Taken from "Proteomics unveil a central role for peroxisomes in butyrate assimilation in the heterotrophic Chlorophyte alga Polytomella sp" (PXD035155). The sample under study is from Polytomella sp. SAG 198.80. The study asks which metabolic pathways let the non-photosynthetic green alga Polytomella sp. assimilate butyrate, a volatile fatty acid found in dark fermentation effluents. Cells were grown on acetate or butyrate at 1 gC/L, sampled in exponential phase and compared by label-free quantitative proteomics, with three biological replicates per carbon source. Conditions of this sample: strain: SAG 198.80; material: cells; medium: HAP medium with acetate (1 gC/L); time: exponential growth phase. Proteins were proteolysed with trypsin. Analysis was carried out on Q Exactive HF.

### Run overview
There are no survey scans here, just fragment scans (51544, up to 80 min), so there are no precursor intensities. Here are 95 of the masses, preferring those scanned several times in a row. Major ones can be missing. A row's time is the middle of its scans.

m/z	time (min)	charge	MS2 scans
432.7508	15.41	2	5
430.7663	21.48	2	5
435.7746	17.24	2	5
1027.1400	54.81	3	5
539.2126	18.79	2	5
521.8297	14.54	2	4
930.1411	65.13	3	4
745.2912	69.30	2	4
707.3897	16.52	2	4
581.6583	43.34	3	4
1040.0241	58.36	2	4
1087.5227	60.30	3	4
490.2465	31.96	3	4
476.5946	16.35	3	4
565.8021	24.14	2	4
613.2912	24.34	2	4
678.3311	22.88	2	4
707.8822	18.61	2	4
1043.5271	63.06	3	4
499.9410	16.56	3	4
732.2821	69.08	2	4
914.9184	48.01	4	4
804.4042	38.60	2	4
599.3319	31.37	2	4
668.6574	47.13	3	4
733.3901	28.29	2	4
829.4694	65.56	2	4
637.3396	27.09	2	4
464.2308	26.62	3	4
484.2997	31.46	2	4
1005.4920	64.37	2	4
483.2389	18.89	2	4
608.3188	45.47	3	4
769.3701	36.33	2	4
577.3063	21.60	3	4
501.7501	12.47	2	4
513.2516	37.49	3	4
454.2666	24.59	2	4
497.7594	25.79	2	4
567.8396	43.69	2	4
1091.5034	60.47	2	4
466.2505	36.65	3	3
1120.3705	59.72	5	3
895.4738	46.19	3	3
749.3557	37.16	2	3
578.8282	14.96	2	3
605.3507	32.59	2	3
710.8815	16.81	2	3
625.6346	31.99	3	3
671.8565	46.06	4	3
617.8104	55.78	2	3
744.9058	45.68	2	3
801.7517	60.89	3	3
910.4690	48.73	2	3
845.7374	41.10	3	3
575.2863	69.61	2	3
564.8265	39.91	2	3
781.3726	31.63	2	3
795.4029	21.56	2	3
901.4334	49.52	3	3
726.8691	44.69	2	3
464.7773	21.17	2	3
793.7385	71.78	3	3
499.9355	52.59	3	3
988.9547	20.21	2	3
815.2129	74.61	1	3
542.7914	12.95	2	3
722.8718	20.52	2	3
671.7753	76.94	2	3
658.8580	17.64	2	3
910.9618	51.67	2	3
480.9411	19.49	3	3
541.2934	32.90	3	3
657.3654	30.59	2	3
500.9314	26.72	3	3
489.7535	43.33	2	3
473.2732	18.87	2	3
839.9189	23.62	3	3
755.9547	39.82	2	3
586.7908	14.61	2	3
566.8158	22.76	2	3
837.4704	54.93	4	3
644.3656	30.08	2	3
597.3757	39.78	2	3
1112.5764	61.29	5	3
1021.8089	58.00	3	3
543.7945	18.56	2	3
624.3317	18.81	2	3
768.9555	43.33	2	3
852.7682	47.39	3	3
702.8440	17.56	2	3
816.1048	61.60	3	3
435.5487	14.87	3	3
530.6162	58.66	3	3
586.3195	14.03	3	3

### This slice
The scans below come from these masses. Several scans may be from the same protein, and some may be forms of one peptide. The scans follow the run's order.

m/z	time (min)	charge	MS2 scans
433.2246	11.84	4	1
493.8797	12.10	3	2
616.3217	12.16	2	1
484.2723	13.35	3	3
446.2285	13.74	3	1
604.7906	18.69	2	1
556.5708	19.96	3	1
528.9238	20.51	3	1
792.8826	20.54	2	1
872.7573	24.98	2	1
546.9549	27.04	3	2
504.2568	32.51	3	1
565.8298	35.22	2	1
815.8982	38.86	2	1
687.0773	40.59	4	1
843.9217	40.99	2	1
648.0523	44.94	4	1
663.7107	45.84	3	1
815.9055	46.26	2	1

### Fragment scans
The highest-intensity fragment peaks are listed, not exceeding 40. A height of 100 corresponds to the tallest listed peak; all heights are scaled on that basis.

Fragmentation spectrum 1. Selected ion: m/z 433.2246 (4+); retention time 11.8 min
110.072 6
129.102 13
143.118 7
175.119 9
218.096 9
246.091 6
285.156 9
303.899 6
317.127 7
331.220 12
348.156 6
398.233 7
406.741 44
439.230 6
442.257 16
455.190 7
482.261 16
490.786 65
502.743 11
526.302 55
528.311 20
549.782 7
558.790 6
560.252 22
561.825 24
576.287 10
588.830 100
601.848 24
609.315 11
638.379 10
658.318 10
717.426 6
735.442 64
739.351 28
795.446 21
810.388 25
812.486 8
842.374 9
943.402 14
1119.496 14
Explained peaks: 638.379 y5+, 735.442 y6+, 558.790 y9++, 609.315 y10++, 285.156 b3+, 129.102 y1-H2O+, 717.426 y6-H2O+, 549.782 y9-H2O++, 658.318 y11-NH3++, 143.118 a2+, 110.072 H immonium
First choice: VANLDTEDHPSYLKK
Confidence: very likely, 90%
Could also be: none
Source protein: CRAL-TRIO domain-containing protein (PPAR00522_LOCUS21386, A0A7S0VKZ0, Polytomella parva)

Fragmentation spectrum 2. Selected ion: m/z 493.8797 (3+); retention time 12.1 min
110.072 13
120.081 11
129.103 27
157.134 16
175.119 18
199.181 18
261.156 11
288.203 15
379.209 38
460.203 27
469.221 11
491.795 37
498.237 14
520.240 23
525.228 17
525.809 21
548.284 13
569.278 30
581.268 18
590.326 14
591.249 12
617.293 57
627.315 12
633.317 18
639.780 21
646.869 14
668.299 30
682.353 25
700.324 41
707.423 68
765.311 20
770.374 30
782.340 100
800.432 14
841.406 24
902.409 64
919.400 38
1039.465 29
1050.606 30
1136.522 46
Explained peaks: 175.119 y1+, 379.209 y3+, 581.268 y5+, 668.299 y6+, 782.340 y7+, 919.400 y8+, 460.203 y8++, 591.249 y10++, 639.780 y11++, 765.311 y7-NH3+, 525.228 y9-NH3++, 110.072 H immonium, 120.081 F immonium
First choice: SNPDFHNSSDFGR
Confidence: near certain, 99%
Could also be: none
Source protein: Uncharacterized protein (PPAR00522_LOCUS17921, A0A7S0VBQ4, Polytomella parva)

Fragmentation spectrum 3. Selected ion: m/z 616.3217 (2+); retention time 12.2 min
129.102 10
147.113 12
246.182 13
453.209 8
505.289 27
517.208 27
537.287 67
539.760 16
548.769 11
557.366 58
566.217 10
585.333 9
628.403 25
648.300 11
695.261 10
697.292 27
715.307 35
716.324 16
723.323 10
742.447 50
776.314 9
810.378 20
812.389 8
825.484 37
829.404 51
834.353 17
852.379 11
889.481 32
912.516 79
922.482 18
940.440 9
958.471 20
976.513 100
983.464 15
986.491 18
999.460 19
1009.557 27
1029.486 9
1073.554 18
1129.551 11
Explained peaks: 147.113 y1+, 246.182 y2+, 557.366 y5+, 628.403 y6+, 742.447 y7+, 889.481 y8+, 976.513 y9+, 537.287 y10++, 129.102 y1-H2O+, 825.484 y8-CH4SO+, 912.516 y9-CH4SO+, 505.289 y10-CH4SO++, 517.208 internal PSM[+15.9949]NA
First choice: SAPSM[+15.9949]NAPTIVK
Confidence: near certain, 99%
Could also be: none
Source protein: MSP domain-containing protein (PPAR00522_LOCUS792, A0A7S0UMP2, Polytomella parva)

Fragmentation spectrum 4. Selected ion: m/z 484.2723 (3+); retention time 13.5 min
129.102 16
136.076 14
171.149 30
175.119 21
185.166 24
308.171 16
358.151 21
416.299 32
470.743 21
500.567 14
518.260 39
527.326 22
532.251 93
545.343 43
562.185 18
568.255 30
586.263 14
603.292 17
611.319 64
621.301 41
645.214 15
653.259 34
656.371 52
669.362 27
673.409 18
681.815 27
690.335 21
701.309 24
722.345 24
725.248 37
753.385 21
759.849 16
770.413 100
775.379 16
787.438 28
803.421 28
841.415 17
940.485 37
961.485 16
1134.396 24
Explained peaks: 416.299 y3+, 545.343 y4+, 669.362 y10++, 518.260 b8++, 129.102 y1-H2O+, 527.326 y4-H2O+, 611.319 y9-NH3++, 775.379 b6-H2O+, 185.166 a2+, 136.076 Y immonium
First choice: LVYC[+57.0215]RTLELRK
Confidence: very likely, 90%
Could also be: none
Source protein: DNA primase large subunit C-terminal domain-containing protein (PPAR00522_LOCUS6618, A0A7S0UV51, Polytomella parva)

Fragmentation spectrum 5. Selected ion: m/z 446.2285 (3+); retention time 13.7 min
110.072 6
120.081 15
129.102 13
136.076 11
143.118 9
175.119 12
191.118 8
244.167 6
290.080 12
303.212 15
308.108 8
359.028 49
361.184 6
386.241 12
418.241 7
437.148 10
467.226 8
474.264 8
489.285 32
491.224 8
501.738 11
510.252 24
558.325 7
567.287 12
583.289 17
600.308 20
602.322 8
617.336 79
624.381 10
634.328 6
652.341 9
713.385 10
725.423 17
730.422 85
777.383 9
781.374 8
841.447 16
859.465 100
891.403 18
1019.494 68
Explained peaks: 303.212 y2+, 418.241 y3+, 489.285 y4+, 617.336 y5+, 730.422 y6+, 859.465 y7+, 1019.494 y8+, 510.252 y8++, 129.102 y1-H2O+, 600.308 y5-NH3+, 841.447 y7-H2O+, 501.738 y8-NH3++, 143.118 a2+, 290.080 internal C[+57.0215]E, 308.108 internal FC[+57.0215], 437.148 internal FC[+57.0215]E, 120.081 F immonium
First choice: VAFC[+57.0215]EIQADRK
Confidence: near certain, 99%
Could also be: none
Source protein: XRRM domain-containing protein (PPAR00522_LOCUS3562, A0A6U0U6J6, Polytomella parva)

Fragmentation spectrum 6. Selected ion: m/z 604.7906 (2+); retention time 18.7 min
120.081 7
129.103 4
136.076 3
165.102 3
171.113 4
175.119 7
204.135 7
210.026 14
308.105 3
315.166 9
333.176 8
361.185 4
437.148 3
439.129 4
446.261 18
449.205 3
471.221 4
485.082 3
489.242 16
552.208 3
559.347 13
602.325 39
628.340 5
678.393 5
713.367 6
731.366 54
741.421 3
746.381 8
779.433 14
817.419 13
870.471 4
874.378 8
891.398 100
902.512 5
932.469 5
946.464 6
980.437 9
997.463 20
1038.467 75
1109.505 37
Relative to scan 5, the neutral mass is about 128.10 Da lighter. Moved by the same mass: scan 5's y2+ to 175.119 (y1+ here), y4+ to 361.185 (y3+ here), y5+ to 489.242 (y4+ here), y6+ to 602.325 (y5+ here), y7+ to 731.366 (y6+ here).
Explained peaks: 175.119 y1+, 361.185 y3+, 489.242 y4+, 602.325 y5+, 731.366 y6+, 891.398 y7+, 1038.467 y8+, 1109.505 y9+, 171.113 b2+, 874.378 y7-NH3+, 308.105 internal FC[+57.0215], 437.148 internal FC[+57.0215]E, 120.081 F immonium
First choice: VAFC[+57.0215]EIQADR
Confidence: near certain, 99%
Could also be: none
Source protein: XRRM domain-containing protein (PPAR00522_LOCUS3562, A0A6U0U6J6, Polytomella parva)

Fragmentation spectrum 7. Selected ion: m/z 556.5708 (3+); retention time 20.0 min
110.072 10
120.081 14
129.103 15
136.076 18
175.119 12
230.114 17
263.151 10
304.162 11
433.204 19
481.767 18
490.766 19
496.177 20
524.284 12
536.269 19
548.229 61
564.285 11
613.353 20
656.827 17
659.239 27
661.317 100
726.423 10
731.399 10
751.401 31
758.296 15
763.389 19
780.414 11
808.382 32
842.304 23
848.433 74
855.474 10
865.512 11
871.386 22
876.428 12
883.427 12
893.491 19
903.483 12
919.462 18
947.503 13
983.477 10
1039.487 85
Explained peaks: 175.119 y1+, 304.162 y2+, 433.204 y3+, 548.229 y4+, 661.317 y5+, 808.382 y6+, 496.177 b4+, 659.239 b5+, 842.304 b7-H2O+, 110.072 H immonium, 120.081 F immonium, 136.076 Y immonium
First choice: NHEDYNSFLDEER
Confidence: near certain, 99%
Could also be: none
Source protein: Uncharacterized protein (PPAR00522_LOCUS17921, A0A7S0VBQ4, Polytomella parva)

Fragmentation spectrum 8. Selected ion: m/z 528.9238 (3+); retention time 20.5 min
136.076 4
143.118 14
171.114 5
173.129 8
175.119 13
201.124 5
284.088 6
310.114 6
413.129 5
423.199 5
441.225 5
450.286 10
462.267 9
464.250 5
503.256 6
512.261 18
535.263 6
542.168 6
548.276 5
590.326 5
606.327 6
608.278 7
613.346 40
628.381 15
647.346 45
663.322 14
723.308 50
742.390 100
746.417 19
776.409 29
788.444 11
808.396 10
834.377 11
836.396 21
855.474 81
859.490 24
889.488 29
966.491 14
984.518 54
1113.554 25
Explained peaks: 175.119 y1+, 450.286 y3+, 613.346 y4+, 742.390 y5+, 855.474 y6+, 984.518 y7+, 1113.554 y8+, 171.114 b2+, 548.276 y8-H2O++, 143.118 a2+, 136.076 Y immonium
First choice: AVEGDEEIEYFKR
Confidence: near certain, 99%
Could also be: none
Source protein: XRRM domain-containing protein (PPAR00522_LOCUS3562, A0A6U0U6J6, Polytomella parva)

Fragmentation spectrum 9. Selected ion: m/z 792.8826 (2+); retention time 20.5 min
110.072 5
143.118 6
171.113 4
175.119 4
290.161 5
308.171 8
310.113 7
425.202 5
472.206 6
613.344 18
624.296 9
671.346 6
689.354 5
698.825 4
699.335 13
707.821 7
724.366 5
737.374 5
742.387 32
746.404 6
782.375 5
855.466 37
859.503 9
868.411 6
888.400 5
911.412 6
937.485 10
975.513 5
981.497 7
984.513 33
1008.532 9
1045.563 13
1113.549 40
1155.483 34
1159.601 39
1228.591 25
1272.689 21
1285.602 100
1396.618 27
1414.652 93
The same neutral mass as scan 8, at another charge and at about the same time. Recurring here: that scan's b2+, y1+, y4+, y5+, y6+, y7+ and y8+.
Explained peaks: 175.119 y1+, 613.344 y4+, 742.387 y5+, 855.466 y6+, 984.513 y7+, 1113.549 y8+, 1228.591 y9+, 1285.602 y10+, 1414.652 y11+, 707.821 y11++, 171.113 b2+, 472.206 b5+, 724.366 y5-H2O+, 1396.618 y11-H2O+, 698.825 y11-H2O++, 143.118 a2+
First choice: AVEGDEEIEYFKR
Confidence: near certain, 99%
Could also be: none
Source protein: XRRM domain-containing protein (PPAR00522_LOCUS3562, A0A6U0U6J6, Polytomella parva)

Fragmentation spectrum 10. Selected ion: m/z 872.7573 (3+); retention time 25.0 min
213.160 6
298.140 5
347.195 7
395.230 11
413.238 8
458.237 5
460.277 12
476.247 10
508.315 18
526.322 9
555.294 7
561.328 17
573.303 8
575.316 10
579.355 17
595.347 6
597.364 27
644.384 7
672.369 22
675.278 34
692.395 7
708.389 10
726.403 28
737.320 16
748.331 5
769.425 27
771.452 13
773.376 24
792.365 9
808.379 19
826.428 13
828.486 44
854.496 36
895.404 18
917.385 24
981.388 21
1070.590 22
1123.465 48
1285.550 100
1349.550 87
Explained peaks: 347.195 y3+, 981.388 y8+, 1123.465 y10+, 1349.550 y12+, 675.278 y12++, 213.160 b2+, 595.347 b6+, 692.395 b7+, 1070.590 b11+, 917.385 y8-CH4SO+, 1285.550 y12-CH4SO+, 771.452 b8-H2O+, 298.140 internal PEA, 573.303 internal PPPPPS, 575.316 internal PPPSPV
First choice: VIVEGPPPPPSPVPEAANEM[+15.9949]DEEAK selected as M+1
Confidence: very likely, 90%
Could also be: none
Source protein: MSP domain-containing protein (PPAR00522_LOCUS792, A0A7S0UMP2, Polytomella parva)

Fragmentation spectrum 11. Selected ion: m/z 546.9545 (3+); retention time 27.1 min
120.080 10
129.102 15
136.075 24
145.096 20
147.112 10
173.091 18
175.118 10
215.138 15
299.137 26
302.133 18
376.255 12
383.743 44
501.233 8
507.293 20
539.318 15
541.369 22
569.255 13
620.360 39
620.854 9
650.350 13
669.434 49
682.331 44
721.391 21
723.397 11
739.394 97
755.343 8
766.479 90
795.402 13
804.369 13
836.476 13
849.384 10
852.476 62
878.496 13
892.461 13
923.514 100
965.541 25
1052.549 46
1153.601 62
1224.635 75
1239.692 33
Explained peaks: 147.112 y1+, 376.255 y3+, 539.318 y4+, 739.394 y6+, 852.476 y7+, 923.514 y8+, 1052.549 y9+, 1153.601 y10+, 1224.635 y11+, 173.091 b2+, 302.133 b3+, 129.102 y1-H2O+, 650.350 y5-H2O+, 721.391 y6-H2O+, 145.096 a2+, 136.075 Y immonium
First choice: TAEIATEALAEYTKK
Confidence: near certain, 99%
Could also be: none
Source protein: XRRM domain-containing protein (PPAR00522_LOCUS3562, A0A6U0U6J6, Polytomella parva)

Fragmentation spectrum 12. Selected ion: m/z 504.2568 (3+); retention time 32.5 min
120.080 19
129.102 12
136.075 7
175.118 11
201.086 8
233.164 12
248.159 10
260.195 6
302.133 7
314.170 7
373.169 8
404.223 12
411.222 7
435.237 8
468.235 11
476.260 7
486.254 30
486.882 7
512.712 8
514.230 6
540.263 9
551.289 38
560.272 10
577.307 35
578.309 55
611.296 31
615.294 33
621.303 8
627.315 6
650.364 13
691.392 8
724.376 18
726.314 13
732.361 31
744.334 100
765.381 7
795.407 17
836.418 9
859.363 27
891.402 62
Compared with scan 11, the neutral mass is about 128.09 Da lighter. Recurring here: that scan's b3+. Shifted by that mass: that scan's y3+ to 248.159 (y2+ here), y4+ to 411.222 (y3+ here), y6+ to 611.296 (y5+ here), y7+ to 724.376 (y6+ here).
Explained peaks: 248.159 y2+, 411.222 y3+, 540.263 y4+, 611.296 y5+, 724.376 y6+, 302.133 b3+, 486.254 b5+, 129.102 y1-H2O+, 468.235 b5-H2O+, 136.075 Y immonium
First choice: TAEIATEALAEYTK
Confidence: near certain, 99%
Could also be: none
Source protein: XRRM domain-containing protein (PPAR00522_LOCUS3562, A0A6U0U6J6, Polytomella parva)

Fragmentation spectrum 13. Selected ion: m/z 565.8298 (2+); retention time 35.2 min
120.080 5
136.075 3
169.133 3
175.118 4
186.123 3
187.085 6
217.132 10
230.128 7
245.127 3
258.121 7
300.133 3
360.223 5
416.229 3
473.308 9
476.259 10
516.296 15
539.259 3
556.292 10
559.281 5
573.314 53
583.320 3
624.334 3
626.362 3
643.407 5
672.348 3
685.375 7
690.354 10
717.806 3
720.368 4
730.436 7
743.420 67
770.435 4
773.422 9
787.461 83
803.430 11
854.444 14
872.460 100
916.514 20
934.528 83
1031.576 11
Explained peaks: 360.223 y3+, 473.308 y4+, 643.407 y6+, 730.436 y7+, 787.461 y8+, 934.528 y9+, 1031.576 y10+, 516.296 y10++, 770.435 y8-NH3+, 916.514 y9-H2O+, 169.133 a2+, 217.132 internal PF-CO, 245.127 internal PF, 559.281 internal PFGSGI, 120.080 F immonium
First choice: VPFGSGILNVK
Confidence: near certain, 99%
Could also be: none
Source protein: CRAL-TRIO domain-containing protein (PPAR00522_LOCUS21386, A0A7S0VKZ0, Polytomella parva)

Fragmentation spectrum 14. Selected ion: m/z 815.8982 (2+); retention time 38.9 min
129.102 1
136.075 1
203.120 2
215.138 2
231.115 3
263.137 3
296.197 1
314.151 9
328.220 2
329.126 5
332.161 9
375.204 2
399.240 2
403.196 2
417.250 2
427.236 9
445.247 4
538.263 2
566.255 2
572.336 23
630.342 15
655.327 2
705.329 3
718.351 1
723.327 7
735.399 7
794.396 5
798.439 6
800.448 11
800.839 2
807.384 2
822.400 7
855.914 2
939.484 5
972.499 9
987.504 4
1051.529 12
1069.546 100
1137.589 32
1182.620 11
Explained peaks: 572.336 y6+, 735.399 y7+, 939.484 y9+, 1137.589 y11+, 129.102 y1-H2O+, 329.126 b3-H2O+, 807.384 precursor-NH3++, 403.196 internal FPTG, 136.075 Y immonium
First choice: VSC[+57.0215]FPTGFYPGLSAK
Confidence: very likely, 90%
Could also be: none
Source protein: Transmembrane 9 superfamily member (PPAR00522_LOCUS20743, A0A7S0YS88, Polytomella parva)

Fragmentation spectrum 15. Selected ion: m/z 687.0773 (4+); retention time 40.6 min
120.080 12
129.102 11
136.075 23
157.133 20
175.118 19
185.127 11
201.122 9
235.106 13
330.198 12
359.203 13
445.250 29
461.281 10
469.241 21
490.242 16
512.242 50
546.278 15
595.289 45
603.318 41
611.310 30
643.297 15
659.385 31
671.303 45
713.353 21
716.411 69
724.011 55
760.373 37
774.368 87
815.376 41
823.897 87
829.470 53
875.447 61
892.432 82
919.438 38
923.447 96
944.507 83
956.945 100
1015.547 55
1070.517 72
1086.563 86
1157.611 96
Explained peaks: 175.118 y1+, 659.385 y6+, 330.198 y6++, 469.241 y8++, 595.289 y10++, 774.368 y13++, 823.897 y14++, 892.432 y15++, 956.945 y16++, 724.011 y19+++, 185.127 b2+, 815.376 b8-H2O+, 157.133 a2+, 120.080 F immonium, 136.075 Y immonium
First choice: ALDFESGIEHVMQVHDYDGASLRR
Confidence: very likely, 90%
Could also be: none
Source protein: CRAL-TRIO domain-containing protein (PPAR00522_LOCUS21386, A0A7S0VKZ0, Polytomella parva)

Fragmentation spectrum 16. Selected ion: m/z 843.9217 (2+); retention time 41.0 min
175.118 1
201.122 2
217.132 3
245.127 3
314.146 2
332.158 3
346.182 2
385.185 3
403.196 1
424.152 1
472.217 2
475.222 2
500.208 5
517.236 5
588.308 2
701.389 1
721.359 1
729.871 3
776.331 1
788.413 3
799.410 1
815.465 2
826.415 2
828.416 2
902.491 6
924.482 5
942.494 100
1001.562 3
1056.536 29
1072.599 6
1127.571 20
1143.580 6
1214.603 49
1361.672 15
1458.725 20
Explained peaks: 175.118 y1+, 346.182 y3+, 475.222 y4+, 588.308 y5+, 701.389 y6+, 942.494 y9+, 1056.536 y10+, 1127.571 y11+, 1214.603 y12+, 1361.672 y13+, 1458.725 y14+, 729.871 y14++, 828.416 y8-NH3+, 924.482 y9-H2O+, 721.359 y14-NH3++, 201.122 a2+, 217.132 internal PF-CO, 245.127 internal PF, 314.146 internal PFS-H2O, 332.158 internal PFS, 403.196 internal PFSA, 517.236 internal PFSAN
First choice: DIPFSANPGSLIEGNR
Confidence: near certain, 99%
Could also be: none
Source protein: Transmembrane 9 superfamily member (PPAR00522_LOCUS20743, A0A7S0YS88, Polytomella parva)

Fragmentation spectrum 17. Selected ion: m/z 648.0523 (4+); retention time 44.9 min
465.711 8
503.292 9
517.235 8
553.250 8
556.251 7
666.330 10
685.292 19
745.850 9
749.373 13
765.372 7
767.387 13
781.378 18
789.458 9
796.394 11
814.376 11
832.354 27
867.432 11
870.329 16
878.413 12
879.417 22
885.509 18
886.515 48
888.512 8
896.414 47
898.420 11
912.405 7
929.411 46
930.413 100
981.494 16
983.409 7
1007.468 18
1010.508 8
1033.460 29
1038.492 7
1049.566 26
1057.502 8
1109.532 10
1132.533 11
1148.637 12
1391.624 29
Against scan 15, this peptide measures about 156.10 Da lighter. Moved by the same mass, divided by the ion's charge: that scan's y6+ to 503.292 (y5+ here), y10++ to 517.235 (y9++ here), y14++ to 745.850 (y13++ here), y15++ to 814.376 (y14++ here).
Explained peaks: 503.292 y5+, 781.378 y7+, 896.414 y8+, 1033.460 y9+, 517.235 y9++, 1132.533 y10+, 1391.624 y12+, 745.850 y13++, 814.376 y14++, 1007.468 y18++
First choice: ALDFESGIEHVMQVHDYDGASLR
Confidence: very likely, 90%
Could also be: none
Source protein: CRAL-TRIO domain-containing protein (PPAR00522_LOCUS21386, A0A7S0VKZ0, Polytomella parva)

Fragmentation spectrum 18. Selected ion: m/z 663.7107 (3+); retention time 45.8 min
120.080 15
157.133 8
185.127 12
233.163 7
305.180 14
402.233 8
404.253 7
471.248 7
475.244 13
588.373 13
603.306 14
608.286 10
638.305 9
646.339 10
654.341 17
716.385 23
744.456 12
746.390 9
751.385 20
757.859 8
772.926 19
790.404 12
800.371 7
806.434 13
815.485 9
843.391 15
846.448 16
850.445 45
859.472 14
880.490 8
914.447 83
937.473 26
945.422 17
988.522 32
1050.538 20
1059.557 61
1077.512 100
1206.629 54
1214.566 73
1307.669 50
Explained peaks: 305.180 y3+, 404.253 y4+, 588.373 y6+, 815.485 y8+, 716.385 y13++, 772.926 y14++, 846.448 y15++, 185.127 b2+, 157.133 a2+, 120.080 F immonium
First choice: IALFLTEEEKNIAIVTGK
Confidence: very likely, 90%
Could also be: none
Source protein: Uncharacterized protein (PPAR00522_LOCUS17921, A0A7S0VBQ4, Polytomella parva)
Probable second peptide in the scan: FGVGDGELHYYLYNWR, 3+, precursor 663.64. Ions: 638.305 y4+, 751.385 y5+, 914.447 y6+, 1077.512 y7+, 1214.566 y8+

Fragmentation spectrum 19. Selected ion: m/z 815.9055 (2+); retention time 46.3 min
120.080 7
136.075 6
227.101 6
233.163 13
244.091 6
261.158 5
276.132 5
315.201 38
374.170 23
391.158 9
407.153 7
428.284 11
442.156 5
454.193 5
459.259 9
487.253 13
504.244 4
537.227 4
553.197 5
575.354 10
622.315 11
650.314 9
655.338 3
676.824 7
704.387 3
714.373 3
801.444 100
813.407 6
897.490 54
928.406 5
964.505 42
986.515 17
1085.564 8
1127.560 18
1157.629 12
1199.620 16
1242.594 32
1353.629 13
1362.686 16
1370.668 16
Explained peaks: 315.201 y3+, 428.284 y4+, 575.354 y5+, 704.387 y6+, 801.444 y7+, 964.505 y8+, 1127.560 y9+, 1242.594 y10+, 1370.668 y11+, 261.158 b2+, 504.244 b4+, 1353.629 y11-NH3+, 676.824 y11-H2O++, 233.163 a2+, 227.101 internal PE, 244.091 internal QD, 276.132 internal FQ, 374.170 internal PEF, 391.158 internal FQD, 407.153 internal QDY, 442.156 internal DYY, 487.253 internal PEFL, 537.227 internal YPEF, 655.338 internal PEFLPA, 120.080 F immonium, 136.075 Y immonium
First choice: LFQDYYPEFLPAK
Confidence: near certain, 99%
Could also be: none
Source protein: CRAL-TRIO domain-containing protein (PPAR00522_LOCUS21386, A0A7S0VKZ0, Polytomella parva)

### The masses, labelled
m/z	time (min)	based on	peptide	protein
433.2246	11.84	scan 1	VANLDTEDHPSYLKK	CRAL-TRIO domain-containing protein (A0A7S0VKZ0)
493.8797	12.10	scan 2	SNPDFHNSSDFGR	Uncharacterized protein (A0A7S0VBQ4)
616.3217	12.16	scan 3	SAPSM[+15.9949]NAPTIVK	MSP domain-containing protein (A0A7S0UMP2)
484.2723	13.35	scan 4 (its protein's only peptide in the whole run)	LVYC[+57.0215]RTLELRK	DNA primase large subunit C-terminal domain-containing protein (A0A7S0UV51) (rests on one peptide)
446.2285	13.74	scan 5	VAFC[+57.0215]EIQADRK	XRRM domain-containing protein (A0A6U0U6J6)
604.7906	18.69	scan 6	VAFC[+57.0215]EIQADR	XRRM domain-containing protein (A0A6U0U6J6)
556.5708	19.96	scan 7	NHEDYNSFLDEER	Uncharacterized protein (A0A7S0VBQ4)
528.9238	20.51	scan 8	AVEGDEEIEYFKR	XRRM domain-containing protein (A0A6U0U6J6)
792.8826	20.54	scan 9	AVEGDEEIEYFKR	XRRM domain-containing protein (A0A6U0U6J6)
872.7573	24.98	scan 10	VIVEGPPPPPSPVPEAANEM[+15.9949]DEEAK selected as M+1	MSP domain-containing protein (A0A7S0UMP2)
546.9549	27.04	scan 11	TAEIATEALAEYTKK	XRRM domain-containing protein (A0A6U0U6J6)
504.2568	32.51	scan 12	TAEIATEALAEYTK	XRRM domain-containing protein (A0A6U0U6J6)
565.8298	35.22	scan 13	VPFGSGILNVK	CRAL-TRIO domain-containing protein (A0A7S0VKZ0)
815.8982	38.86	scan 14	VSC[+57.0215]FPTGFYPGLSAK	Transmembrane 9 superfamily member (A0A7S0YS88)
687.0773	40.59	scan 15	ALDFESGIEHVMQVHDYDGASLRR	CRAL-TRIO domain-containing protein (A0A7S0VKZ0)
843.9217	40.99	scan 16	DIPFSANPGSLIEGNR	Transmembrane 9 superfamily member (A0A7S0YS88)
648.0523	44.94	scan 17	ALDFESGIEHVMQVHDYDGASLR	CRAL-TRIO domain-containing protein (A0A7S0VKZ0)
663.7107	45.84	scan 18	IALFLTEEEKNIAIVTGK	Uncharacterized protein (A0A7S0VBQ4)
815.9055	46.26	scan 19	LFQDYYPEFLPAK	CRAL-TRIO domain-containing protein (A0A7S0VKZ0)

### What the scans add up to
- Scans 1, 13, 15, 17 and 19: 5 peptides of CRAL-TRIO domain-containing protein (PPAR00522_LOCUS21386, A0A7S0VKZ0, Polytomella parva). These scans cover residues 99-113, 164-187, 201-213 and 380-390 of its 421 residues.
- Scans 2, 7 and 18: 3 peptides of Uncharacterized protein (PPAR00522_LOCUS17921, A0A7S0VBQ4, Polytomella parva). These scans cover residues 122-134, 146-163 and 212-224 of its 317 residues.
- Scans 3 and 10: 2 peptides of MSP domain-containing protein (PPAR00522_LOCUS792, A0A7S0UMP2, Polytomella parva). These scans cover residues 120-156 of its 236 residues.
- Scans 5, 6, 8, 9, 11 and 12: 5 peptides of XRRM domain-containing protein (PPAR00522_LOCUS3562, A0A6U0U6J6, Polytomella parva). These scans cover residues 44-54, 62-76 and 90-102 of its 156 residues.
- Scans 14 and 16: 2 peptides of Transmembrane 9 superfamily member (PPAR00522_LOCUS20743, A0A7S0YS88, Polytomella parva). These scans cover residues 66-81 and 99-113 of its 221 residues.